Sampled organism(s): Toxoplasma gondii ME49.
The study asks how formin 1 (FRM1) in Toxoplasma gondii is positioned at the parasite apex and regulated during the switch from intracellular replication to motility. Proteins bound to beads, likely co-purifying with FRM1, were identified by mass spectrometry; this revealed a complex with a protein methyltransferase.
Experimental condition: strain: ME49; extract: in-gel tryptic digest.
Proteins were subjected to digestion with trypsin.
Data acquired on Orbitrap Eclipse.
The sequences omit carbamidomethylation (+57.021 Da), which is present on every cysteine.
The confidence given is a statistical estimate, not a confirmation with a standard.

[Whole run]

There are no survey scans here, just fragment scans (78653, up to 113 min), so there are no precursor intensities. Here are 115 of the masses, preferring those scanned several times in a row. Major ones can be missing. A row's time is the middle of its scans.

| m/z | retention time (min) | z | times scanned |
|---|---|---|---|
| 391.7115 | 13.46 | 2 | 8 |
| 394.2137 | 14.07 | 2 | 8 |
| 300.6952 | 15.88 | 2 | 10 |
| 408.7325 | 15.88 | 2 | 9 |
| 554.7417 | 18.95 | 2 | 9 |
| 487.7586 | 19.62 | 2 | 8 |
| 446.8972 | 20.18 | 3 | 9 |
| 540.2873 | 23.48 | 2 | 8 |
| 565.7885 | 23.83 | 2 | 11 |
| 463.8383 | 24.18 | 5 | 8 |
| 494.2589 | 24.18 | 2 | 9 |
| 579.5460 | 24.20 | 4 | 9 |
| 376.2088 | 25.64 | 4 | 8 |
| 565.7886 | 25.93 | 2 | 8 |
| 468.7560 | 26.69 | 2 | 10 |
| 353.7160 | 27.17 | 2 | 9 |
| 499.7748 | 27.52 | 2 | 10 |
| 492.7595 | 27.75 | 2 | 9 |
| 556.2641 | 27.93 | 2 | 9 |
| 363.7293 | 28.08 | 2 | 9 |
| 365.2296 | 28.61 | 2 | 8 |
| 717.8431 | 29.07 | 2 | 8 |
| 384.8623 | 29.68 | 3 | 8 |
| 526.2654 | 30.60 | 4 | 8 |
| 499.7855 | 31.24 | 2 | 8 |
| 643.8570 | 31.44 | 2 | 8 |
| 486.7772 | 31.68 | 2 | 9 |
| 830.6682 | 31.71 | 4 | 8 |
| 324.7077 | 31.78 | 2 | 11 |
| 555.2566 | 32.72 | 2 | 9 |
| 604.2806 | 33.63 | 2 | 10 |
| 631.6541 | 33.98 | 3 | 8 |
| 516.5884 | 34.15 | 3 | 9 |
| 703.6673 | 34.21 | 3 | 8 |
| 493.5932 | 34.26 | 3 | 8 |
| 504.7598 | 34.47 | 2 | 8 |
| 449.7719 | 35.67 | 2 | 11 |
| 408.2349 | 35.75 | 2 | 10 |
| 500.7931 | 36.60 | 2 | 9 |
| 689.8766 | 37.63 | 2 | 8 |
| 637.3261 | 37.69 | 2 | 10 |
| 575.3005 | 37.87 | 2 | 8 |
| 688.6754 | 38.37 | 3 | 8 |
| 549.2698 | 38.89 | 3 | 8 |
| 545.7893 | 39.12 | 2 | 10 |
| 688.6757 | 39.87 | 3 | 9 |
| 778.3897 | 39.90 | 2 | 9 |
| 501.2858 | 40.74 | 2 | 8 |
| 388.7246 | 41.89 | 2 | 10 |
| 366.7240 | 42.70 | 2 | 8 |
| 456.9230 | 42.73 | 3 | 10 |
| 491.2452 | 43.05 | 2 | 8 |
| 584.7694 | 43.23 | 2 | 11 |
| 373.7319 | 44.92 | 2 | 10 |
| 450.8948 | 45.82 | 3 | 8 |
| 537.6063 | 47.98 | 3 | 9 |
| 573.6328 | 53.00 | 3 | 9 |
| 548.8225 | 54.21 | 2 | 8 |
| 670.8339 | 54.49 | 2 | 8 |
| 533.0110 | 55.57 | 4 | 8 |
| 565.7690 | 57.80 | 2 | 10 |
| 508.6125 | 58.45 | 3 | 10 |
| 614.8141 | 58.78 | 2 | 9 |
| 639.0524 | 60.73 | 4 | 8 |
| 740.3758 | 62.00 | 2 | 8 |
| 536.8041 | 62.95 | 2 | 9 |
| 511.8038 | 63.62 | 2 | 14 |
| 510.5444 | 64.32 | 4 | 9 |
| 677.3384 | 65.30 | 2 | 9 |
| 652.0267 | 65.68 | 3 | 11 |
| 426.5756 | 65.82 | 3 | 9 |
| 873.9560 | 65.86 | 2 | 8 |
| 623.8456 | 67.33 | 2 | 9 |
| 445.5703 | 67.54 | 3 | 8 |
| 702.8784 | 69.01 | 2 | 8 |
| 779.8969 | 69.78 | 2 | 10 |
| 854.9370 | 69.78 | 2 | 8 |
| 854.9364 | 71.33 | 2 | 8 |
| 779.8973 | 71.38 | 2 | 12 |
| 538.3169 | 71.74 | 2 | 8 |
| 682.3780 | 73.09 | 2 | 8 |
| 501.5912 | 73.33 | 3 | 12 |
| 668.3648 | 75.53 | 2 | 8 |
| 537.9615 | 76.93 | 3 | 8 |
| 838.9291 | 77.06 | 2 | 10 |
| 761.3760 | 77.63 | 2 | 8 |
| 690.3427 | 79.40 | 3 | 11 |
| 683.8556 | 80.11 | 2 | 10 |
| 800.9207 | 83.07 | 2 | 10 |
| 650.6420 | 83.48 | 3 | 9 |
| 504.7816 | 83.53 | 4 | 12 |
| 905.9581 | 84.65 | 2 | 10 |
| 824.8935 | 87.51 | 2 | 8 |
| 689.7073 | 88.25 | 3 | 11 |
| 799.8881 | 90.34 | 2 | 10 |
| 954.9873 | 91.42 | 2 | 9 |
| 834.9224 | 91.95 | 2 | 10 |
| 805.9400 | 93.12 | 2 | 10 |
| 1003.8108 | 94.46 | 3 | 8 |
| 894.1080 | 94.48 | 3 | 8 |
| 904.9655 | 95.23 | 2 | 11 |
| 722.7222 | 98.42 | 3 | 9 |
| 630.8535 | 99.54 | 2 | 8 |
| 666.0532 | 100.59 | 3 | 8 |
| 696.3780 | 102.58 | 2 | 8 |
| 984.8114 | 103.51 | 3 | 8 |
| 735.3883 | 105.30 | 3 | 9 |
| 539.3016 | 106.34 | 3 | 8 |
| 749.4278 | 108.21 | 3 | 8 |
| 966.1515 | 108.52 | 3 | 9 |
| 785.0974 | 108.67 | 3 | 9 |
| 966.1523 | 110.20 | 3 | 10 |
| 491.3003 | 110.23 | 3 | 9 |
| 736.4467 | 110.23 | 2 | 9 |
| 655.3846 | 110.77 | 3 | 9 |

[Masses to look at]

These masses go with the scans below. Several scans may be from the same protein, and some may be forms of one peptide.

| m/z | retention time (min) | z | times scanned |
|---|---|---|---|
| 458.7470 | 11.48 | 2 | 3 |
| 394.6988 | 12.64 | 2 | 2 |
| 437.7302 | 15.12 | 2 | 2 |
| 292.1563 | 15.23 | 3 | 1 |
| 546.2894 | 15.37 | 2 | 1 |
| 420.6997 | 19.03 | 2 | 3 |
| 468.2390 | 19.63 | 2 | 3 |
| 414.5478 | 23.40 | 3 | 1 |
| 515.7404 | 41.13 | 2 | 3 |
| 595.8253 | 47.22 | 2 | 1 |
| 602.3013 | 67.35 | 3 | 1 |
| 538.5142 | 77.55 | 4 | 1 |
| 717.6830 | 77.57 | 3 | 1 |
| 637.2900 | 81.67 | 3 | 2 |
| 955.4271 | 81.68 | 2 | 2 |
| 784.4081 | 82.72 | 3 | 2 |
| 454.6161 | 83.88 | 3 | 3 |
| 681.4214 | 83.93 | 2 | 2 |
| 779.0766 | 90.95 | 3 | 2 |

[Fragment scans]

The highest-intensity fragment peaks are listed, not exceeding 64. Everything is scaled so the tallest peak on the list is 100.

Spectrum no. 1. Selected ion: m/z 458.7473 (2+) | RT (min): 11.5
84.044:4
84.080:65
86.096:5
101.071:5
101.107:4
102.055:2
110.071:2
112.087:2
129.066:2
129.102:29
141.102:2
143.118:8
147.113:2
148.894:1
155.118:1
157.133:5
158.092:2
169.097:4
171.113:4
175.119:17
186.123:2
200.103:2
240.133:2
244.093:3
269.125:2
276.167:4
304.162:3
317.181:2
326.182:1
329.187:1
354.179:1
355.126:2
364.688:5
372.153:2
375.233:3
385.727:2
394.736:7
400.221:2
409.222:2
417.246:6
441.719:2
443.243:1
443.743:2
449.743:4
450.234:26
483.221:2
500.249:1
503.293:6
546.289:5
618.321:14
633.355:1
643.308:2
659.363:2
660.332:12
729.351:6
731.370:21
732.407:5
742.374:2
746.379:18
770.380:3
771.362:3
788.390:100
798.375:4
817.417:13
Proposed peptide: KGANELER
Assignment confidence: high
What each peak is:
| m/z | ion |
|---|---|
| 175.119 | y_1+ |
| 304.162 | y_2+ |
| 417.246 | y_3+ |
| 546.289 | y_4+ |
| 660.332 | y_5+ |
| 731.370 | y_6+ |
| 788.390 | y_7+ |
| 186.123 | b_2+ |
| 500.249 | b_5+ |
| 742.374 | b_7+ |
| 158.092 | y_1-NH3+ |
| 400.221 | y_3-NH3+ |
| 643.308 | y_5-NH3+ |
| 770.380 | y_7-H2O+ |
| 771.362 | y_7-NH3+ |
| 169.097 | b_2-NH3+ |
| 240.133 | b_3-NH3+ |
| 354.179 | b_4-NH3+ |
| 483.221 | b_5-NH3+ |
| 101.107 | a_1+ |
| 449.743 | precursor-H2O++ |
| 450.234 | precursor-NH3++ |
| 101.071 | internal GA-CO |
| 129.066 | internal GA |
| 244.093 | internal NE |
| 372.153 | internal GANE |
| 84.044 | imm(E-H2O) |
| 84.080 | imm(K-NH3) |
| 86.096 | imm(L/I) |
| 102.055 | imm(E) |
| 112.087 | imm(R-NH3) |
Probably co-isolated: VAQDQVTR, charge 2, m/z 458.75; its peaks: b_2+ 171.113, y_2+ 276.167, y_3+ 375.233, y_4+ 503.293, y_5+ 618.321, y_6+ 746.379, y_7+ 817.417

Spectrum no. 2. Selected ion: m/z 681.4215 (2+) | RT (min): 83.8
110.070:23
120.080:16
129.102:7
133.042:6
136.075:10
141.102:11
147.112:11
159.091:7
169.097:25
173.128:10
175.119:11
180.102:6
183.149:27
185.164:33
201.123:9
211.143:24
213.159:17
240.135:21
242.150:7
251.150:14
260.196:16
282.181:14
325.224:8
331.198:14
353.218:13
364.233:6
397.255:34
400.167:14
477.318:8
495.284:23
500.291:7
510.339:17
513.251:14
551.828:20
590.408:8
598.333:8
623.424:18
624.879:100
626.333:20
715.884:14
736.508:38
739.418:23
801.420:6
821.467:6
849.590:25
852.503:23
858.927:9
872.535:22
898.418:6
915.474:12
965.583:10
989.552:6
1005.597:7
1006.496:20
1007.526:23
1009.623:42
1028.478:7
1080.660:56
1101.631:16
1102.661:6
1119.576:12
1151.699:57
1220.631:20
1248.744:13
Proposed peptide: LPAACILLIHLK
Assignment confidence: high
What each peak is:
| m/z | ion |
|---|---|
| 147.112 | y_1+ |
| 260.196 | y_2+ |
| 397.255 | y_3+ |
| 510.339 | y_4+ |
| 623.424 | y_5+ |
| 736.508 | y_6+ |
| 849.590 | y_7+ |
| 1009.623 | y_8+ |
| 1080.660 | y_9+ |
| 1151.699 | y_10+ |
| 1248.744 | y_11+ |
| 624.879 | y_11++ |
| 211.143 | b_2+ |
| 282.181 | b_3+ |
| 353.218 | b_4+ |
| 513.251 | b_5+ |
| 626.333 | b_6+ |
| 739.418 | b_7+ |
| 852.503 | b_8+ |
| 965.583 | b_9+ |
| 551.828 | b_10++ |
| 129.102 | y_1-H2O+ |
| 183.149 | a_2+ |
| 325.224 | a_4+ |
| 141.102 | internal PA-CO |
| 169.097 | internal PA |
| 240.135 | internal PAA |
| 251.150 | internal IH |
| 364.233 | internal LIH |
| 400.167 | internal PAAC |
| 477.318 | internal LLIH |
| 500.291 | internal CILL |
| 110.070 | imm(H) |
| 133.042 | imm(C(cam)) |

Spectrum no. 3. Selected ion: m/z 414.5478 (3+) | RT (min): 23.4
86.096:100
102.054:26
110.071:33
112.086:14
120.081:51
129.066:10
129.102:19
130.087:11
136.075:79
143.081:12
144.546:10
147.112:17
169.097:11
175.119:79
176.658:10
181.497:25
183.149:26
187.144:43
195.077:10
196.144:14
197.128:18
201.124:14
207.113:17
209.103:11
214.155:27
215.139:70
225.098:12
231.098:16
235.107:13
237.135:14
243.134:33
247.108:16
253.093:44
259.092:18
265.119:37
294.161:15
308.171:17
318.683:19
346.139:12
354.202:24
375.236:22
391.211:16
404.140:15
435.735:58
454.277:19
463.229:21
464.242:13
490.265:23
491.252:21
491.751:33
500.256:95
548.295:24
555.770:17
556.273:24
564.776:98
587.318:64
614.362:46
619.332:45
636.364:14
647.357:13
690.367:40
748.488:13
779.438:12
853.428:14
Proposed peptide: LEEYAAAYRR
Assignment confidence: high
What each peak is:
| m/z | ion |
|---|---|
| 175.119 | y_1+ |
| 636.364 | y_5+ |
| 318.683 | y_5++ |
| 354.202 | y_6++ |
| 435.735 | y_7++ |
| 500.256 | y_8++ |
| 564.776 | y_9++ |
| 243.134 | b_2+ |
| 548.295 | y_4-NH3+ |
| 619.332 | y_5-NH3+ |
| 690.367 | y_6-NH3+ |
| 853.428 | y_7-NH3+ |
| 491.252 | y_8-H2O++ |
| 555.770 | y_9-H2O++ |
| 215.139 | a_2+ |
| 143.081 | internal AA |
| 207.113 | internal YA-CO |
| 231.098 | internal EE-CO |
| 235.107 | internal YA |
| 259.092 | internal EE |
| 391.211 | internal AYR |
| 86.096 | imm(L/I) |
| 102.054 | imm(E) |
| 112.086 | imm(R-NH3) |
| 136.075 | imm(Y) |
| 556.273 | y_9-H2O++ isotope |

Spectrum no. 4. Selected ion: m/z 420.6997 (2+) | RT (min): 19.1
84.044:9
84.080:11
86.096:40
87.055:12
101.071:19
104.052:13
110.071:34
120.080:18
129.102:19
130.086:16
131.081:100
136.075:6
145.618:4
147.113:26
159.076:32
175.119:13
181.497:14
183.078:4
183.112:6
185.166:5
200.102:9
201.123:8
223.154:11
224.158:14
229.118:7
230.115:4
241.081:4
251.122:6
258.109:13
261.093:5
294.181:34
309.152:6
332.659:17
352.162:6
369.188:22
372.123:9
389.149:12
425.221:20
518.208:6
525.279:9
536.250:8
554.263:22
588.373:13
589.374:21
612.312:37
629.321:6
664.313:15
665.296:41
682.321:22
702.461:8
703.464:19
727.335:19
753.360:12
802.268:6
Proposed peptide: SAQEMFK
Assignment confidence: high
What each peak is:
| m/z | ion |
|---|---|
| 147.113 | y_1+ |
| 294.181 | y_2+ |
| 425.221 | y_3+ |
| 554.263 | y_4+ |
| 682.321 | y_5+ |
| 753.360 | y_6+ |
| 159.076 | b_2+ |
| 129.102 | y_1-H2O+ |
| 130.086 | y_1-NH3+ |
| 536.250 | y_4-H2O+ |
| 664.313 | y_5-H2O+ |
| 665.296 | y_5-NH3+ |
| 332.659 | y_5-H2O++ |
| 131.081 | a_2+ |
| 200.102 | internal AQ |
| 230.115 | internal QE-CO |
| 258.109 | internal QE |
| 389.149 | internal QEM |
| 84.044 | imm(E-H2O) |
| 84.080 | imm(K-NH3) |
| 101.071 | imm(Q) |
| 104.052 | imm(M) |
| 120.080 | imm(F) |

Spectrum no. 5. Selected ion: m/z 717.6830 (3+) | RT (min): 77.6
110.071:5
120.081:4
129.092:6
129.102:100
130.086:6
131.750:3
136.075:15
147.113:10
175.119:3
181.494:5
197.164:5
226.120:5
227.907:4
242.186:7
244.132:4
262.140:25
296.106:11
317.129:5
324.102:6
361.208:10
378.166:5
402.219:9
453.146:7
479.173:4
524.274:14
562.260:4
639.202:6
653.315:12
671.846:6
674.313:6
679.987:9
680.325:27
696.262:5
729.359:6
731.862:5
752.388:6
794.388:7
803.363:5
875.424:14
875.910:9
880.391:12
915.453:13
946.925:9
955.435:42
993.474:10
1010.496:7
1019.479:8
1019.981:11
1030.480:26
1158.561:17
Proposed peptide: IKCYEDALKDYVEYVDK
Assignment confidence: high
What each peak is:
| m/z | ion |
|---|---|
| 147.113 | y_1+ |
| 262.140 | y_2+ |
| 361.208 | y_3+ |
| 524.274 | y_4+ |
| 653.315 | y_5+ |
| 752.388 | y_6+ |
| 915.453 | y_7+ |
| 1030.480 | y_8+ |
| 1158.561 | y_9+ |
| 671.846 | y_11++ |
| 729.359 | y_12++ |
| 875.424 | y_14++ |
| 955.435 | y_15++ |
| 1019.479 | y_16++ |
| 679.987 | y_16+++ |
| 242.186 | b_2+ |
| 402.219 | b_3+ |
| 880.391 | b_7+ |
| 993.474 | b_8+ |
| 129.102 | y_1-H2O+ |
| 130.086 | y_1-NH3+ |
| 244.132 | y_2-H2O+ |
| 946.925 | y_15-NH3++ |
| 296.106 | internal CY-CO |
| 324.102 | internal CY |
| 378.166 | internal DYV |
| 453.146 | internal CYE |
| 136.075 | imm(Y) |
| 1019.981 | y_16++ isotope |

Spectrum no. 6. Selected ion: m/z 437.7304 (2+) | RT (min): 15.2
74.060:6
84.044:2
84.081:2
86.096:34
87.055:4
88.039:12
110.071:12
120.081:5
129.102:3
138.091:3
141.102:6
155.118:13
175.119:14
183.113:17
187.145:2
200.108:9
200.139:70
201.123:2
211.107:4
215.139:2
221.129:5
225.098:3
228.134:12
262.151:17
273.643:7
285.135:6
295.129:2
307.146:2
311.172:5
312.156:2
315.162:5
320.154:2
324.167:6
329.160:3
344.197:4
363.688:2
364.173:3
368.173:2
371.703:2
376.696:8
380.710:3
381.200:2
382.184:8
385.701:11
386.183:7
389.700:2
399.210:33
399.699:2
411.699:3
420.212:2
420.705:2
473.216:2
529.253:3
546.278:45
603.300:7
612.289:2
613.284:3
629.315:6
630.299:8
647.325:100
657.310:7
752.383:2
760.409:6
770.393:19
Proposed peptide: NLTFHSR
Assignment confidence: high
What each peak is:
| m/z | ion |
|---|---|
| 175.119 | y_1+ |
| 262.151 | y_2+ |
| 399.210 | y_3+ |
| 546.278 | y_4+ |
| 273.643 | y_4++ |
| 647.325 | y_5+ |
| 324.167 | y_5++ |
| 760.409 | y_6+ |
| 380.710 | y_6++ |
| 228.134 | b_2+ |
| 381.200 | y_3-H2O+ |
| 382.184 | y_3-NH3+ |
| 529.253 | y_4-NH3+ |
| 629.315 | y_5-H2O+ |
| 630.299 | y_5-NH3+ |
| 315.162 | y_5-H2O++ |
| 371.703 | y_6-H2O++ |
| 211.107 | b_2-NH3+ |
| 311.172 | b_3-H2O+ |
| 312.156 | b_3-NH3+ |
| 87.055 | a_1+ |
| 200.139 | a_2+ |
| 187.145 | internal LT-CO |
| 215.139 | internal LT |
| 225.098 | internal HS |
| 285.135 | internal FH |
| 368.173 | internal TFH-H2O |
| 386.183 | internal TFH |
| 473.216 | internal TFHS |
| 74.060 | imm(T) |
| 86.096 | imm(L/I) |
| 110.071 | imm(H) |
| 120.081 | imm(F) |

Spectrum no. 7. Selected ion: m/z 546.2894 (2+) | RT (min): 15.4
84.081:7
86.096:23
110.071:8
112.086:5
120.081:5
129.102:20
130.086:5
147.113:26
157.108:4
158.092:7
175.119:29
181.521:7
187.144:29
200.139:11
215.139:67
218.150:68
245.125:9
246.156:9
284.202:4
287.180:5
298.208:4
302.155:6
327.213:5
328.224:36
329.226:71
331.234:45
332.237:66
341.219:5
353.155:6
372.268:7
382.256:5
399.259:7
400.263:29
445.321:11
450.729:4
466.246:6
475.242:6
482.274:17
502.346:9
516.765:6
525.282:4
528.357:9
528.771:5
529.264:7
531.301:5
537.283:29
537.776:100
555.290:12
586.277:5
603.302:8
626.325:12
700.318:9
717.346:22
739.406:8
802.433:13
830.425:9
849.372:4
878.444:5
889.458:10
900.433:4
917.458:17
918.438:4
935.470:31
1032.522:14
Proposed peptide: RGGGFQNISR
Assignment confidence: high
What each peak is:
| m/z | ion |
|---|---|
| 175.119 | y_1+ |
| 878.444 | y_8+ |
| 935.470 | y_9+ |
| 475.242 | b_5+ |
| 603.302 | b_6+ |
| 302.155 | b_6++ |
| 717.346 | b_7+ |
| 830.425 | b_8+ |
| 917.458 | b_9+ |
| 157.108 | y_1-H2O+ |
| 158.092 | y_1-NH3+ |
| 245.125 | y_2-NH3+ |
| 918.438 | y_9-NH3+ |
| 586.277 | b_6-NH3+ |
| 700.318 | b_7-NH3+ |
| 900.433 | b_9-NH3+ |
| 802.433 | a_8+ |
| 889.458 | a_9+ |
| 537.283 | precursor-H2O++ |
| 537.776 | precursor-NH3++ |
| 86.096 | imm(L/I) |
| 112.086 | imm(R-NH3) |
| 120.081 | imm(F) |

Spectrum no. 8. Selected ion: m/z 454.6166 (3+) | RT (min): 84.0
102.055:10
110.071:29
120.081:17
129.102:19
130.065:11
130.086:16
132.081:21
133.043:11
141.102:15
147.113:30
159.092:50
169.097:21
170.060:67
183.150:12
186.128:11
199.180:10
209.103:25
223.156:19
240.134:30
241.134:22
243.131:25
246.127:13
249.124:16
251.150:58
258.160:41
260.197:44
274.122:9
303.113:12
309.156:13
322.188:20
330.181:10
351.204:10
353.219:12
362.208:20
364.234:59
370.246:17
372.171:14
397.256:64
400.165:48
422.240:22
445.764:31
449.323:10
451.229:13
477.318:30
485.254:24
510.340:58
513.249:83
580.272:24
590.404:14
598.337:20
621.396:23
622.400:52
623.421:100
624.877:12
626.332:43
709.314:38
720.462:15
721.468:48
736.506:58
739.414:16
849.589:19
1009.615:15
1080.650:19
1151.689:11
The same neutral mass as scan 2, in a different charge state and at about the same time. Shared peaks include that scan's y_4+, y_5+, y_6+, y_7+, y_8+, y_9+, y_10+ and y_11++.
Proposed peptide: LPAACILLIHLK
Assignment confidence: high
What each peak is:
| m/z | ion |
|---|---|
| 147.113 | y_1+ |
| 260.197 | y_2+ |
| 397.256 | y_3+ |
| 510.340 | y_4+ |
| 623.421 | y_5+ |
| 736.506 | y_6+ |
| 849.589 | y_7+ |
| 1009.615 | y_8+ |
| 1080.650 | y_9+ |
| 1151.689 | y_10+ |
| 624.877 | y_11++ |
| 353.219 | b_4+ |
| 513.249 | b_5+ |
| 626.332 | b_6+ |
| 739.414 | b_7+ |
| 129.102 | y_1-H2O+ |
| 130.086 | y_1-NH3+ |
| 183.150 | a_2+ |
| 485.254 | a_5+ |
| 598.337 | a_6+ |
| 240.134 | internal PAA |
| 303.113 | internal AAC |
| 364.234 | internal LIH |
| 400.165 | internal PAAC |
| 477.318 | internal LLIH |
| 110.071 | imm(H) |
| 133.043 | imm(C(cam)) |

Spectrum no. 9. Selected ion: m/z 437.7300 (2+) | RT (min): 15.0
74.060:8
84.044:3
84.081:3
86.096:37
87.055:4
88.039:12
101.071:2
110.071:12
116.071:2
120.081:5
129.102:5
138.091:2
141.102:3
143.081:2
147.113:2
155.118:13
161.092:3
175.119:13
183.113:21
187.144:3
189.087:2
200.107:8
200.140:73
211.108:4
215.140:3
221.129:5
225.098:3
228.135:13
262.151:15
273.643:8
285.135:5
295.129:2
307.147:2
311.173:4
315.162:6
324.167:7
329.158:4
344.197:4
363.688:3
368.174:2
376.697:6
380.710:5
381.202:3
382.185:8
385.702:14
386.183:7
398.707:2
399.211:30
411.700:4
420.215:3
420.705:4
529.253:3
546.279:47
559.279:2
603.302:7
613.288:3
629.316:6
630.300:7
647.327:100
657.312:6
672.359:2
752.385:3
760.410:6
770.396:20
Same precursor as scan 6 and at about the same time. The peaks in common include scan 6's y_2+, y_3+, y_4+, y_4++, y_5+, y_5++, y_6+ and y_6++.
Proposed peptide: NLTFHSR
Assignment confidence: high
What each peak is:
| m/z | ion |
|---|---|
| 175.119 | y_1+ |
| 262.151 | y_2+ |
| 399.211 | y_3+ |
| 546.279 | y_4+ |
| 273.643 | y_4++ |
| 647.327 | y_5+ |
| 324.167 | y_5++ |
| 760.410 | y_6+ |
| 380.710 | y_6++ |
| 228.135 | b_2+ |
| 381.202 | y_3-H2O+ |
| 382.185 | y_3-NH3+ |
| 529.253 | y_4-NH3+ |
| 629.316 | y_5-H2O+ |
| 630.300 | y_5-NH3+ |
| 315.162 | y_5-H2O++ |
| 211.108 | b_2-NH3+ |
| 311.173 | b_3-H2O+ |
| 87.055 | a_1+ |
| 200.140 | a_2+ |
| 187.144 | internal LT-CO |
| 215.140 | internal LT |
| 225.098 | internal HS |
| 285.135 | internal FH |
| 368.174 | internal TFH-H2O |
| 386.183 | internal TFH |
| 74.060 | imm(T) |
| 86.096 | imm(L/I) |
| 110.071 | imm(H) |
| 120.081 | imm(F) |

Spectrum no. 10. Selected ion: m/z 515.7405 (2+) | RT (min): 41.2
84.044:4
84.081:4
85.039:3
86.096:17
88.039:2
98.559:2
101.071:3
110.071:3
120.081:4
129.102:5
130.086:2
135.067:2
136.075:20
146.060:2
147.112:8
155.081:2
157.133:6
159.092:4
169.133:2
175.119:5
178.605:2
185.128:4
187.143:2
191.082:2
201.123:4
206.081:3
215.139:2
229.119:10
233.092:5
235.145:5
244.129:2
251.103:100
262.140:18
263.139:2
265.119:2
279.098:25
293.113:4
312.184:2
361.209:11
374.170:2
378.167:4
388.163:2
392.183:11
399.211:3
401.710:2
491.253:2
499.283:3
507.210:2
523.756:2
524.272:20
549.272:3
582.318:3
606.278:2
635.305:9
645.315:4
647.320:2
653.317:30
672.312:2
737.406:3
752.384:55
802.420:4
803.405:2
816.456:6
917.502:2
Against scan 5, the neutral mass is about 1120.56 Da lighter. The peaks in common include scan 5's y_1+, y_2+, y_3+, y_4+, y_5+ and y_6+.
Proposed peptide: DYVEYVDK
Assignment confidence: high
What each peak is:
| m/z | ion |
|---|---|
| 147.112 | y_1+ |
| 262.140 | y_2+ |
| 361.209 | y_3+ |
| 524.272 | y_4+ |
| 653.317 | y_5+ |
| 752.384 | y_6+ |
| 279.098 | b_2+ |
| 378.167 | b_3+ |
| 507.210 | b_4+ |
| 129.102 | y_1-H2O+ |
| 130.086 | y_1-NH3+ |
| 244.129 | y_2-H2O+ |
| 635.305 | y_5-H2O+ |
| 88.039 | a_1+ |
| 251.103 | a_2+ |
| 201.123 | internal VE-CO |
| 229.119 | internal VE |
| 235.145 | internal YV-CO |
| 263.139 | internal YV |
| 265.119 | internal EY-CO |
| 293.113 | internal EY |
| 374.170 | internal YVE-H2O |
| 392.183 | internal YVE |
| 491.253 | internal VEYV |
| 84.044 | imm(E-H2O) |
| 84.081 | imm(K-NH3) |
| 136.075 | imm(Y) |

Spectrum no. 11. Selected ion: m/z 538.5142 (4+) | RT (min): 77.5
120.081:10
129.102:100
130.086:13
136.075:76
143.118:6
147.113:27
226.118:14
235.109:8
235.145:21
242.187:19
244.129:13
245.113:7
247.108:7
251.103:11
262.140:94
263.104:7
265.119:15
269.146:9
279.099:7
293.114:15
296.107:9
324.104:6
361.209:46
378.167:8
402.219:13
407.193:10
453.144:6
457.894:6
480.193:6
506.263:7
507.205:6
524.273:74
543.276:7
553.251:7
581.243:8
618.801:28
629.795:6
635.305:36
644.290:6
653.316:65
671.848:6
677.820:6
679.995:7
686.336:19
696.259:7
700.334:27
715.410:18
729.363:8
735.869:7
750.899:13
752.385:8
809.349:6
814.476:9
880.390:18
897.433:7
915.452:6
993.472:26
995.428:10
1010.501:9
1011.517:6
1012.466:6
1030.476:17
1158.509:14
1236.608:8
Same neutral mass as scan 5, in a different charge state and at about the same time. Recurring here: that scan's y_4+, y_5+, y_6+, y_7+, y_8+, y_11++, y_12++ and y_16+++.
Proposed peptide: IKCYEDALKDYVEYVDK
Assignment confidence: high
What each peak is:
| m/z | ion |
|---|---|
| 147.113 | y_1+ |
| 262.140 | y_2+ |
| 361.209 | y_3+ |
| 524.273 | y_4+ |
| 653.316 | y_5+ |
| 752.385 | y_6+ |
| 915.452 | y_7+ |
| 1030.476 | y_8+ |
| 671.848 | y_11++ |
| 729.363 | y_12++ |
| 679.995 | y_16+++ |
| 242.187 | b_2+ |
| 402.219 | b_3+ |
| 809.349 | b_6+ |
| 880.390 | b_7+ |
| 993.472 | b_8+ |
| 618.801 | b_10++ |
| 700.334 | b_11++ |
| 129.102 | y_1-H2O+ |
| 130.086 | y_1-NH3+ |
| 244.129 | y_2-H2O+ |
| 245.113 | y_2-NH3+ |
| 506.263 | y_4-H2O+ |
| 635.305 | y_5-H2O+ |
| 897.433 | y_7-H2O+ |
| 1012.466 | y_8-H2O+ |
| 251.103 | internal DY-CO |
| 265.119 | internal YE-CO |
| 279.099 | internal DY |
| 293.114 | internal YE |
| 296.107 | internal CY-CO |
| 324.104 | internal CY |
| 378.167 | internal DYV |
| 407.193 | internal KDY |
| 453.144 | internal CYE |
| 581.243 | internal KCYE |
| 136.075 | imm(Y) |

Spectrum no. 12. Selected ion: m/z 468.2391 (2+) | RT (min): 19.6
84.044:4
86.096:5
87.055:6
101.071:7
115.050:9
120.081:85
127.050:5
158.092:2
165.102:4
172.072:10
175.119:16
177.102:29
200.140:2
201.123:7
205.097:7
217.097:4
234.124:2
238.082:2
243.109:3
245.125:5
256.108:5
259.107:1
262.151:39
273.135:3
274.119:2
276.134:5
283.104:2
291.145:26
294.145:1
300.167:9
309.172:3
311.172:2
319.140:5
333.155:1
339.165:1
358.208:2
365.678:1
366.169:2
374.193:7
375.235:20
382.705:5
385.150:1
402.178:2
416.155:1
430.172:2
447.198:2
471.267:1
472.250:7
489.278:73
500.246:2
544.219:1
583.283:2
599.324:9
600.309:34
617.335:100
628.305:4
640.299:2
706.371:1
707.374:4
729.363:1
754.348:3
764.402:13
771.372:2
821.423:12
Relative to scan 7, the neutral mass is about 156.10 Da lighter. The peaks in common include scan 7's y_1+. Shifted by that mass: that scan's b_5+ to 319.140 (b_4+ here), b_6+ to 447.198 (b_5+ here).
Proposed peptide: GGGFQNISR
Assignment confidence: high
What each peak is:
| m/z | ion |
|---|---|
| 175.119 | y_1+ |
| 262.151 | y_2+ |
| 375.235 | y_3+ |
| 489.278 | y_4+ |
| 617.335 | y_5+ |
| 309.172 | y_5++ |
| 764.402 | y_6+ |
| 382.705 | y_6++ |
| 821.423 | y_7+ |
| 115.050 | b_2+ |
| 172.072 | b_3+ |
| 319.140 | b_4+ |
| 447.198 | b_5+ |
| 158.092 | y_1-NH3+ |
| 245.125 | y_2-NH3+ |
| 358.208 | y_3-NH3+ |
| 471.267 | y_4-H2O+ |
| 472.250 | y_4-NH3+ |
| 599.324 | y_5-H2O+ |
| 600.309 | y_5-NH3+ |
| 300.167 | y_5-H2O++ |
| 374.193 | y_6-NH3++ |
| 430.172 | b_5-NH3+ |
| 544.219 | b_6-NH3+ |
| 87.055 | a_2+ |
| 291.145 | a_4+ |
| 177.102 | internal GF-CO |
| 201.123 | internal IS |
| 205.097 | internal GF |
| 243.109 | internal QN |
| 276.134 | internal FQ |
| 333.155 | internal GFQ |
| 84.044 | imm(Q-NH3) |
| 86.096 | imm(L/I) |
| 101.071 | imm(Q) |
| 120.081 | imm(F) |

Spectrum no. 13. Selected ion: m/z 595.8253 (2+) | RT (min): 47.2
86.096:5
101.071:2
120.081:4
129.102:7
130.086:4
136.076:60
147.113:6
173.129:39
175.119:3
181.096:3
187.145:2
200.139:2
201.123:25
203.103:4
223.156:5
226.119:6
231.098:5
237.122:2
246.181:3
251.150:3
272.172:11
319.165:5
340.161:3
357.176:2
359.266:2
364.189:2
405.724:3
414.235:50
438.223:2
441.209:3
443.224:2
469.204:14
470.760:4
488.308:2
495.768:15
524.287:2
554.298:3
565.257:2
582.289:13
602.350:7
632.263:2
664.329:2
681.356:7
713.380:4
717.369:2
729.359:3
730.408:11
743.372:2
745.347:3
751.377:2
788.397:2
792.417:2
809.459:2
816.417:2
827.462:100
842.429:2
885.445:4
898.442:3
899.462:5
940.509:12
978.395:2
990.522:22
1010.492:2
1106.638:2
Proposed peptide: SLYPQNEIVK
Assignment confidence: high
What each peak is:
| m/z | ion |
|---|---|
| 147.113 | y_1+ |
| 246.181 | y_2+ |
| 359.266 | y_3+ |
| 488.308 | y_4+ |
| 602.350 | y_5+ |
| 730.408 | y_6+ |
| 827.462 | y_7+ |
| 414.235 | y_7++ |
| 990.522 | y_8+ |
| 495.768 | y_8++ |
| 201.123 | b_2+ |
| 364.189 | b_3+ |
| 129.102 | y_1-H2O+ |
| 130.086 | y_1-NH3+ |
| 713.380 | y_6-NH3+ |
| 809.459 | y_7-H2O+ |
| 405.724 | y_7-NH3++ |
| 443.224 | b_4-H2O+ |
| 173.129 | a_2+ |
| 226.119 | internal PQ |
| 340.161 | internal PQN |
| 357.176 | internal NEI |
| 469.204 | internal PQNE |
| 582.289 | internal PQNEI |
| 681.356 | internal PQNEIV |
| 86.096 | imm(L/I) |
| 101.071 | imm(Q) |
| 136.076 | imm(Y) |

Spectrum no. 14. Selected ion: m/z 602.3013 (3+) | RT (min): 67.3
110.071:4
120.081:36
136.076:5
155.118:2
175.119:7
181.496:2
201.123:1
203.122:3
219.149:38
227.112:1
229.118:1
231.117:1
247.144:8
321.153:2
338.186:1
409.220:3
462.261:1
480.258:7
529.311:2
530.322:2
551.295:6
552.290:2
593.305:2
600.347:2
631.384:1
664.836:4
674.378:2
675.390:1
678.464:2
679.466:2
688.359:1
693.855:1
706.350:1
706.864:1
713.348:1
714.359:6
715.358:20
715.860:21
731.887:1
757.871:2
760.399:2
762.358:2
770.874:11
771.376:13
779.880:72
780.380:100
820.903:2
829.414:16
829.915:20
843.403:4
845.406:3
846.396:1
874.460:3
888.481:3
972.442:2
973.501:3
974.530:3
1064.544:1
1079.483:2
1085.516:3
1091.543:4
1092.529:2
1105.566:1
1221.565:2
Proposed peptide: FVETSRLEEYAAAYR
Assignment confidence: high
What each peak is:
| m/z | ion |
|---|---|
| 175.119 | y_1+ |
| 338.186 | y_2+ |
| 409.220 | y_3+ |
| 480.258 | y_4+ |
| 551.295 | y_5+ |
| 714.359 | y_6+ |
| 843.403 | y_7+ |
| 972.442 | y_8+ |
| 664.836 | y_11++ |
| 715.358 | y_12++ |
| 779.880 | y_13++ |
| 829.414 | y_14++ |
| 247.144 | b_2+ |
| 1091.543 | b_9+ |
| 321.153 | y_2-NH3+ |
| 706.350 | y_12-H2O++ |
| 770.874 | y_13-H2O++ |
| 820.903 | y_14-NH3++ |
| 219.149 | a_2+ |
| 201.123 | internal VE-CO |
| 229.118 | internal VE |
| 120.081 | imm(F) |
| 136.076 | imm(Y) |
| 715.860 | y_12++ isotope |
| 771.376 | y_13-H2O++ isotope |
| 780.380 | y_13++ isotope |
| 829.915 | y_14++ isotope |

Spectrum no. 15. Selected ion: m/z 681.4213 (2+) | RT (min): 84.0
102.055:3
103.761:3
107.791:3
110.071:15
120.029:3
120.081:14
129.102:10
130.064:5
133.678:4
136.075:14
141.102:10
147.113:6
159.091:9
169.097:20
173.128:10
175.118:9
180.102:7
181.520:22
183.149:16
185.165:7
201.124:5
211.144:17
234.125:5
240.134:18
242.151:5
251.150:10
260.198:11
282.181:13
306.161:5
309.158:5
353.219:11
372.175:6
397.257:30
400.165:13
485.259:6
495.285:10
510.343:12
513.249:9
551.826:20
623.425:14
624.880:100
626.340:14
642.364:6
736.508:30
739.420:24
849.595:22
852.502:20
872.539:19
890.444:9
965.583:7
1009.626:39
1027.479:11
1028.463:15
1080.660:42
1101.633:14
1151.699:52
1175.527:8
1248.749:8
Same neutral mass as scan 8, at another charge and at about the same time. Recurring here: scan 8's y_4+, y_5+, y_6+, y_7+, y_8+, y_9+, y_10+ and y_11++.
Proposed peptide: LPAACILLIHLK
Assignment confidence: high
What each peak is:
| m/z | ion |
|---|---|
| 147.113 | y_1+ |
| 260.198 | y_2+ |
| 397.257 | y_3+ |
| 510.343 | y_4+ |
| 623.425 | y_5+ |
| 736.508 | y_6+ |
| 849.595 | y_7+ |
| 1009.626 | y_8+ |
| 1080.660 | y_9+ |
| 1151.699 | y_10+ |
| 1248.749 | y_11+ |
| 624.880 | y_11++ |
| 211.144 | b_2+ |
| 282.181 | b_3+ |
| 353.219 | b_4+ |
| 513.249 | b_5+ |
| 626.340 | b_6+ |
| 739.420 | b_7+ |
| 852.502 | b_8+ |
| 965.583 | b_9+ |
| 551.826 | b_10++ |
| 129.102 | y_1-H2O+ |
| 183.149 | a_2+ |
| 141.102 | internal PA-CO |
| 169.097 | internal PA |
| 240.134 | internal PAA |
| 251.150 | internal IH |
| 400.165 | internal PAAC |
| 110.071 | imm(H) |

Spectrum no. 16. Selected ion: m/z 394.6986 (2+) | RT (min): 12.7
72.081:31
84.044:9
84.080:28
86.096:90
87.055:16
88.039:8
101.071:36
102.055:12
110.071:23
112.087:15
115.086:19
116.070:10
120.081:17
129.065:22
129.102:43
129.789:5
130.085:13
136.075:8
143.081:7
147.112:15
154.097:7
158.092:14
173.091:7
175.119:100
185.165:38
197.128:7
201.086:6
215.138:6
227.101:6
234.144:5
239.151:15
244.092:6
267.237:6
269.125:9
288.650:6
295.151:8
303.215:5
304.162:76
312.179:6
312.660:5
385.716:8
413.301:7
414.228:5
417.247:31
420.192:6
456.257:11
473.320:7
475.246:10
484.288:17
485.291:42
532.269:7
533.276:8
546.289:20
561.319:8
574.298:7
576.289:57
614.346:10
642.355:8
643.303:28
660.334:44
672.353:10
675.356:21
Relative to scan 1, this peptide measures about 128.10 Da lighter. Recurring here: scan 1's y_1+, y_2+, y_3+, y_4+ and y_5+.
Proposed peptide: GANELER
Assignment confidence: high
What each peak is:
| m/z | ion |
|---|---|
| 175.119 | y_1+ |
| 304.162 | y_2+ |
| 417.247 | y_3+ |
| 546.289 | y_4+ |
| 660.334 | y_5+ |
| 129.065 | b_2+ |
| 158.092 | y_1-NH3+ |
| 643.303 | y_5-NH3+ |
| 101.071 | a_2+ |
| 244.092 | internal NE |
| 84.044 | imm(E-H2O) |
| 86.096 | imm(L/I) |
| 87.055 | imm(N) |
| 102.055 | imm(E) |
| 112.087 | imm(R-NH3) |

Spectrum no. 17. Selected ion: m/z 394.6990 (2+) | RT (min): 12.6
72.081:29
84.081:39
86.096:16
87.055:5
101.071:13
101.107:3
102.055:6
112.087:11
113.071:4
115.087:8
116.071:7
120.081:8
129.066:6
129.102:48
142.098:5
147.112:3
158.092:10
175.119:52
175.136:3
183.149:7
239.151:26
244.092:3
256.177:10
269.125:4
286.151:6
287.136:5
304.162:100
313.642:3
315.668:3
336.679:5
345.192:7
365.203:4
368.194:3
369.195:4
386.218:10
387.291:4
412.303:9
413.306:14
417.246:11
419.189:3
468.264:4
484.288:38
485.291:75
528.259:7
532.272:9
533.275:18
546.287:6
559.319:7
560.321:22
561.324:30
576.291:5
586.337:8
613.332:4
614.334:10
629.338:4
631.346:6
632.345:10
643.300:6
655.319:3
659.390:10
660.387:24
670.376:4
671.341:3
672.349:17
The same precursor as scan 16 and at about the same time. Shared peaks include that scan's b_2+, y_1+, y_2+, y_3+ and y_4+.
Proposed peptide: GANELER
Assignment confidence: fairly high
What each peak is:
| m/z | ion |
|---|---|
| 175.119 | y_1+ |
| 304.162 | y_2+ |
| 417.246 | y_3+ |
| 546.287 | y_4+ |
| 129.066 | b_2+ |
| 158.092 | y_1-NH3+ |
| 286.151 | y_2-H2O+ |
| 287.136 | y_2-NH3+ |
| 643.300 | y_5-NH3+ |
| 101.071 | a_2+ |
| 86.096 | imm(L/I) |
| 87.055 | imm(N) |
| 102.055 | imm(E) |
| 112.087 | imm(R-NH3) |

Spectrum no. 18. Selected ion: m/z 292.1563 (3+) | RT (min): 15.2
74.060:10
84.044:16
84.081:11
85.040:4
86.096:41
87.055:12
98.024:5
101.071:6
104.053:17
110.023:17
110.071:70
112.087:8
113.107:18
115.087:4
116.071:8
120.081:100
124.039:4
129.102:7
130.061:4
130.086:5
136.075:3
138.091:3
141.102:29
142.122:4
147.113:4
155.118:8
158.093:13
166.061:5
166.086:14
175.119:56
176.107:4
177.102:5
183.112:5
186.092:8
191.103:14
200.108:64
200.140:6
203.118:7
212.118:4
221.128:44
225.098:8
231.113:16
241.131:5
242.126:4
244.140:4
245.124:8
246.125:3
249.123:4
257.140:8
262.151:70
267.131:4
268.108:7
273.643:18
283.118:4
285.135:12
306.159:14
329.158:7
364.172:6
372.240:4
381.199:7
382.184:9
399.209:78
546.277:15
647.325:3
The same neutral mass as scan 6, in a different charge state and at about the same time. Recurring here: scan 6's y_1+, y_2+, y_3+, y_4+, y_4++ and y_5+.
Proposed peptide: NLTFHSR
Assignment confidence: high
What each peak is:
| m/z | ion |
|---|---|
| 175.119 | y_1+ |
| 262.151 | y_2+ |
| 399.209 | y_3+ |
| 200.108 | y_3++ |
| 546.277 | y_4+ |
| 273.643 | y_4++ |
| 647.325 | y_5+ |
| 158.093 | y_1-NH3+ |
| 244.140 | y_2-H2O+ |
| 245.124 | y_2-NH3+ |
| 381.199 | y_3-H2O+ |
| 382.184 | y_3-NH3+ |
| 191.103 | y_3-H2O++ |
| 87.055 | a_1+ |
| 200.140 | a_2+ |
| 221.128 | internal TF-CO |
| 225.098 | internal HS |
| 231.113 | internal TF-H2O |
| 249.123 | internal TF |
| 257.140 | internal FH-CO |
| 285.135 | internal FH |
| 74.060 | imm(T) |
| 86.096 | imm(L/I) |
| 110.071 | imm(H) |
| 112.087 | imm(R-NH3) |
| 120.081 | imm(F) |

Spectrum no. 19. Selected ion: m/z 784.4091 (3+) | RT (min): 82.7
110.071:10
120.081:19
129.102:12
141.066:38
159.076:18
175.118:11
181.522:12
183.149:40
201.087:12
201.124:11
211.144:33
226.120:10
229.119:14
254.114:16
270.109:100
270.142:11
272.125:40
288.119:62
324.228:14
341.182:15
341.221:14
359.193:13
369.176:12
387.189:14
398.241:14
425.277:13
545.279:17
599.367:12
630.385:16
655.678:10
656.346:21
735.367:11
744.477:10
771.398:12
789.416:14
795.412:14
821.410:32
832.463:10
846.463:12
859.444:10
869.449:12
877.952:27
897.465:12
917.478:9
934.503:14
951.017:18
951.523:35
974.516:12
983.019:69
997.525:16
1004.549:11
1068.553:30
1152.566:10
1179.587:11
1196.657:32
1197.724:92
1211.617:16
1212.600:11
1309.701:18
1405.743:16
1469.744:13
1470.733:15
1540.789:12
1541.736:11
Proposed peptide: GTEVPLLTACIQATTHIM[+15.9949]GPPK
Assignment confidence: high
What each peak is:
| m/z | ion |
|---|---|
| 341.221 | y_3+ |
| 398.241 | y_4+ |
| 545.279 | y_5+ |
| 795.412 | y_7+ |
| 997.525 | y_9+ |
| 1068.553 | y_10+ |
| 1309.701 | y_12+ |
| 1469.744 | y_13+ |
| 735.367 | y_13++ |
| 1540.789 | y_14+ |
| 821.410 | y_15++ |
| 877.952 | y_16++ |
| 934.503 | y_17++ |
| 983.019 | y_18++ |
| 159.076 | b_2+ |
| 288.119 | b_3+ |
| 387.189 | b_4+ |
| 129.102 | y_1-H2O+ |
| 1004.549 | y_10-CH4SO+ |
| 1179.587 | y_11-NH3+ |
| 789.416 | y_15-CH4SO++ |
| 869.449 | y_16-NH3++ |
| 951.017 | y_18-CH4SO++ |
| 974.516 | y_18-NH3++ |
| 141.066 | b_2-H2O+ |
| 270.109 | b_3-H2O+ |
| 369.176 | b_4-H2O+ |
| 359.193 | a_4+ |
| 183.149 | internal PL-CO |
| 201.124 | internal EV-CO |
| 211.144 | internal PL |
| 229.119 | internal EV |
| 324.228 | internal PLL |
| 425.277 | internal PLLT |
| 656.346 | internal PLLTAC |
| 110.071 | imm(H) |
| 951.523 | y_18-CH4SO++ isotope |

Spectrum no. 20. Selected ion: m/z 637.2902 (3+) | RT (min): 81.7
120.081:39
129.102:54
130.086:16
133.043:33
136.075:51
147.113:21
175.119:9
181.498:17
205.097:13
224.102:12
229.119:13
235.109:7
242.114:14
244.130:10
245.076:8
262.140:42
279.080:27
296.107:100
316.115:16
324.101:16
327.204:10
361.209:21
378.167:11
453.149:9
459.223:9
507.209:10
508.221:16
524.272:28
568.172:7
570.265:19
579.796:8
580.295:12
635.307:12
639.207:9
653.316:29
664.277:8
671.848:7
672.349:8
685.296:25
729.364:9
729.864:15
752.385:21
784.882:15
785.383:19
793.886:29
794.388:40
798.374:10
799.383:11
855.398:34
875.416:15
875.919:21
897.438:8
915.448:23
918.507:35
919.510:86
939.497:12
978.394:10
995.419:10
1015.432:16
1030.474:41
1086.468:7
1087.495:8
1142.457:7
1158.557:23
Against scan 5, the neutral mass is about 241.18 Da lighter. The peaks in common include that scan's y_5+, y_6+, y_7+, y_8+, y_9+, y_11++, y_12++ and y_14++. Shifted by that mass: that scan's b_7+ to 639.207 (b_5+ here).
Proposed peptide: CYEDALKDYVEYVDK
Assignment confidence: high
What each peak is:
| m/z | ion |
|---|---|
| 147.113 | y_1+ |
| 262.140 | y_2+ |
| 361.209 | y_3+ |
| 524.272 | y_4+ |
| 653.316 | y_5+ |
| 752.385 | y_6+ |
| 915.448 | y_7+ |
| 1030.474 | y_8+ |
| 1158.557 | y_9+ |
| 579.796 | y_9++ |
| 671.848 | y_11++ |
| 729.364 | y_12++ |
| 793.886 | y_13++ |
| 875.416 | y_14++ |
| 324.101 | b_2+ |
| 453.149 | b_3+ |
| 568.172 | b_4+ |
| 639.207 | b_5+ |
| 995.419 | b_8+ |
| 129.102 | y_1-H2O+ |
| 130.086 | y_1-NH3+ |
| 244.130 | y_2-H2O+ |
| 635.307 | y_5-H2O+ |
| 897.438 | y_7-H2O+ |
| 784.882 | y_13-H2O++ |
| 978.394 | b_8-NH3+ |
| 133.043 | a_1+ |
| 296.107 | a_2+ |
| 229.119 | internal VE |
| 245.076 | internal ED |
| 316.115 | internal EDA |
| 378.167 | internal DYV |
| 507.209 | internal DYVE |
| 136.075 | imm(Y) |
| 672.349 | y_11++ isotope |
| 729.864 | y_12++ isotope |
| 785.383 | y_13-H2O++ isotope |
| 794.388 | y_13++ isotope |
| 875.919 | y_14++ isotope |

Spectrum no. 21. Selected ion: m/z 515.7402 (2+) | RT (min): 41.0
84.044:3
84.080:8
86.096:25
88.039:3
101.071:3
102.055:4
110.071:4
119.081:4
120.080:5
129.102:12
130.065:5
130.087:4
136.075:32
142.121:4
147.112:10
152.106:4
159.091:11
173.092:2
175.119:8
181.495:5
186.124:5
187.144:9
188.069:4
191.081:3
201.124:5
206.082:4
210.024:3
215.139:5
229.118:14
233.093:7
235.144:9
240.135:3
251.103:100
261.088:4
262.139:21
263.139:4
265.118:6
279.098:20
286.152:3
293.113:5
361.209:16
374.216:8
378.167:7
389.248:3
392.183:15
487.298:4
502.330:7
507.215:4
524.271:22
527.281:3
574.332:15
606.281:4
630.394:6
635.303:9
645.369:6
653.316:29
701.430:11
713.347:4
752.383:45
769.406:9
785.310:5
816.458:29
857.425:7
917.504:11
The same precursor as scan 10 and at about the same time. Recurring here: that scan's b_3+, b_4+, y_1+, y_2+, y_3+, y_4+, y_5+ and y_6+.
Proposed peptide: DYVEYVDK
Assignment confidence: high
What each peak is:
| m/z | ion |
|---|---|
| 147.112 | y_1+ |
| 262.139 | y_2+ |
| 361.209 | y_3+ |
| 524.271 | y_4+ |
| 653.316 | y_5+ |
| 752.383 | y_6+ |
| 279.098 | b_2+ |
| 378.167 | b_3+ |
| 507.215 | b_4+ |
| 129.102 | y_1-H2O+ |
| 130.087 | y_1-NH3+ |
| 635.303 | y_5-H2O+ |
| 261.088 | b_2-H2O+ |
| 88.039 | a_1+ |
| 251.103 | a_2+ |
| 201.124 | internal VE-CO |
| 229.118 | internal VE |
| 235.144 | internal YV-CO |
| 263.139 | internal YV |
| 265.118 | internal EY-CO |
| 293.113 | internal EY |
| 392.183 | internal YVE |
| 84.044 | imm(E-H2O) |
| 84.080 | imm(K-NH3) |
| 102.055 | imm(E) |
| 136.075 | imm(Y) |
Probably co-isolated: AEKPTGEWASLAQR, charge 3, m/z 515.27; its peaks: y_1+ 175.119, y_3+ 374.216, y_4+ 487.298, b_5+ 527.281, y_5+ 574.332, y_6+ 645.369, b_7+ 713.347

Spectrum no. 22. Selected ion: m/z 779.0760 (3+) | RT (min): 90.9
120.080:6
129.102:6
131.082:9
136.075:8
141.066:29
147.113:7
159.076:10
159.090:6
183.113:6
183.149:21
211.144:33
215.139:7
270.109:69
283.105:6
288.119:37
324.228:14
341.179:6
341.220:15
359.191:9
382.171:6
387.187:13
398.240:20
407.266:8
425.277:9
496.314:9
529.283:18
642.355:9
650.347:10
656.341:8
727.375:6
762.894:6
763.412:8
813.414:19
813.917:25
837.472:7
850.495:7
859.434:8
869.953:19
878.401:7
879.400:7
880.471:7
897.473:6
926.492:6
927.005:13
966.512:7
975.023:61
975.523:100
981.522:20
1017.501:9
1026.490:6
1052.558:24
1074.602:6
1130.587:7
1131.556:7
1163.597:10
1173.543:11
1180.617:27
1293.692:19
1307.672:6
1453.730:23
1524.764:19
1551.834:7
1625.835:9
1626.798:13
Relative to scan 19, the neutral mass is about 16.00 Da lighter. Recurring here: scan 19's b_2+, b_3+, b_4+, y_3+ and y_4+. Moved by the same mass: that scan's y_5+ to 529.283, y_9+ to 981.522, y_10+ to 1052.558, y_12+ to 1293.692, y_13+ to 1453.730.
Proposed peptide: GTEVPLLTACIQATTHIMGPPK
Assignment confidence: high
What each peak is:
| m/z | ion |
|---|---|
| 147.113 | y_1+ |
| 341.220 | y_3+ |
| 398.240 | y_4+ |
| 529.283 | y_5+ |
| 642.355 | y_6+ |
| 880.471 | y_8+ |
| 981.522 | y_9+ |
| 1052.558 | y_10+ |
| 1180.617 | y_11+ |
| 1293.692 | y_12+ |
| 1453.730 | y_13+ |
| 727.375 | y_13++ |
| 1524.764 | y_14+ |
| 762.894 | y_14++ |
| 1625.835 | y_15+ |
| 813.414 | y_15++ |
| 869.953 | y_16++ |
| 926.492 | y_17++ |
| 975.023 | y_18++ |
| 159.076 | b_2+ |
| 288.119 | b_3+ |
| 387.187 | b_4+ |
| 129.102 | y_1-H2O+ |
| 1163.597 | y_11-NH3+ |
| 966.512 | y_18-NH3++ |
| 1130.587 | y_21-H2O++ |
| 141.066 | b_2-H2O+ |
| 270.109 | b_3-H2O+ |
| 131.082 | a_2+ |
| 359.191 | a_4+ |
| 183.149 | internal PL-CO |
| 211.144 | internal PL |
| 215.139 | internal LT |
| 324.228 | internal PLL |
| 425.277 | internal PLLT |
| 496.314 | internal PLLTA |
| 656.341 | internal PLLTAC |
| 813.917 | y_15++ isotope |
| 975.523 | y_18++ isotope |

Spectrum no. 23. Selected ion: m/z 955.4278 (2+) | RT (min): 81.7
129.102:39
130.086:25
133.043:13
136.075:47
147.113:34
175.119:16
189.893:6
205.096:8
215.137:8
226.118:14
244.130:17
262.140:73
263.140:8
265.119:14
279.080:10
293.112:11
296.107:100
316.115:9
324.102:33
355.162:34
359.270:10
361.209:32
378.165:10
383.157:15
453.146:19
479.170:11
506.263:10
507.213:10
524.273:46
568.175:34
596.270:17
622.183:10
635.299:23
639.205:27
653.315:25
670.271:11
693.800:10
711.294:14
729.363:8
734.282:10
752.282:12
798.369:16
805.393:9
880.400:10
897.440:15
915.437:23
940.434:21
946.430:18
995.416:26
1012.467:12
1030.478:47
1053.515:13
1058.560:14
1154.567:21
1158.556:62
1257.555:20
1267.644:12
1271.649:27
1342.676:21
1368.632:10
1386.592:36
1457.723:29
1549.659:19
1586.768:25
Same neutral mass as scan 20, at another charge and at about the same time. The peaks in common include that scan's y_2+, y_3+, y_4+, y_5+, y_7+, y_8+, y_9+ and y_12++.
Proposed peptide: CYEDALKDYVEYVDK
Assignment confidence: high
What each peak is:
| m/z | ion |
|---|---|
| 147.113 | y_1+ |
| 262.140 | y_2+ |
| 361.209 | y_3+ |
| 524.273 | y_4+ |
| 653.315 | y_5+ |
| 915.437 | y_7+ |
| 1030.478 | y_8+ |
| 1158.556 | y_9+ |
| 1271.649 | y_10+ |
| 1342.676 | y_11+ |
| 1457.723 | y_12+ |
| 729.363 | y_12++ |
| 1586.768 | y_13+ |
| 324.102 | b_2+ |
| 453.146 | b_3+ |
| 568.175 | b_4+ |
| 639.205 | b_5+ |
| 752.282 | b_6+ |
| 880.400 | b_7+ |
| 995.416 | b_8+ |
| 1257.555 | b_10+ |
| 1386.592 | b_11+ |
| 693.800 | b_11++ |
| 1549.659 | b_12+ |
| 129.102 | y_1-H2O+ |
| 130.086 | y_1-NH3+ |
| 244.130 | y_2-H2O+ |
| 506.263 | y_4-H2O+ |
| 635.299 | y_5-H2O+ |
| 897.440 | y_7-H2O+ |
| 1012.467 | y_8-H2O+ |
| 734.282 | b_6-H2O+ |
| 133.043 | a_1+ |
| 296.107 | a_2+ |
| 946.430 | precursor-H2O++ |
| 263.140 | internal YV |
| 265.119 | internal YE-CO |
| 293.112 | internal YE |
| 316.115 | internal EDA |
| 378.165 | internal DYV |
| 507.213 | internal DYVE |
| 136.075 | imm(Y) |

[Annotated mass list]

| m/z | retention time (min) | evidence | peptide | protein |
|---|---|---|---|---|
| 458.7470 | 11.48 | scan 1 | KGANELER | RON3 |
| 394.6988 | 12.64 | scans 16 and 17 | GANELER | RON3 |
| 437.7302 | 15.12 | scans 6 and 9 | NLTFHSR | RON3 |
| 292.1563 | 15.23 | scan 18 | NLTFHSR | RON3 |
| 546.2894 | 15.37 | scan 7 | RGGGFQNISR | RON3 |
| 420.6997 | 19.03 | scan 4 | SAQEMFK | RON3 |
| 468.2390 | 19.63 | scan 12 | GGGFQNISR | RON3 |
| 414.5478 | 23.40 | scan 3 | LEEYAAAYRR | RON3 |
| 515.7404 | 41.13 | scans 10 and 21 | DYVEYVDK | RON3 |
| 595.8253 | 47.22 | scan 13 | SLYPQNEIVK | RON3 |
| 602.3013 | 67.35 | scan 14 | FVETSRLEEYAAAYR | RON3 |
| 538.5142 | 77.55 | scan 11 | IKCYEDALKDYVEYVDK | RON3 |
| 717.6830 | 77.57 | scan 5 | IKCYEDALKDYVEYVDK | RON3 |
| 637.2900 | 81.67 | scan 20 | CYEDALKDYVEYVDK | RON3 |
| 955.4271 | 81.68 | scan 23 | CYEDALKDYVEYVDK | RON3 |
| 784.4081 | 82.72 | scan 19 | GTEVPLLTACIQATTHIM[+15.9949]GPPK | RON3 |
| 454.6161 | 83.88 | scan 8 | LPAACILLIHLK | RON3 |
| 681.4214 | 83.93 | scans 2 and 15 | LPAACILLIHLK | RON3 |
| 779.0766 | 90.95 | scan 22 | GTEVPLLTACIQATTHIMGPPK | RON3 |

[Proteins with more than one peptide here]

- Scans 1, 2, 3, 4, 5, 6, 7, 8, 9, 10, 11, 12, 13, 14, 15, 16, 17, 18, 19, 20, 21, 22 and 23: 14 peptides of Rhoptry neck protein RON3 (RON3, S8EX30). These scans cover residues 1492-1503, 1539-1546, 1584-1590, 1595-1616, 1637-1661, 1687-1696, 1730-1746 and 1749-1755 of its 1958 residues.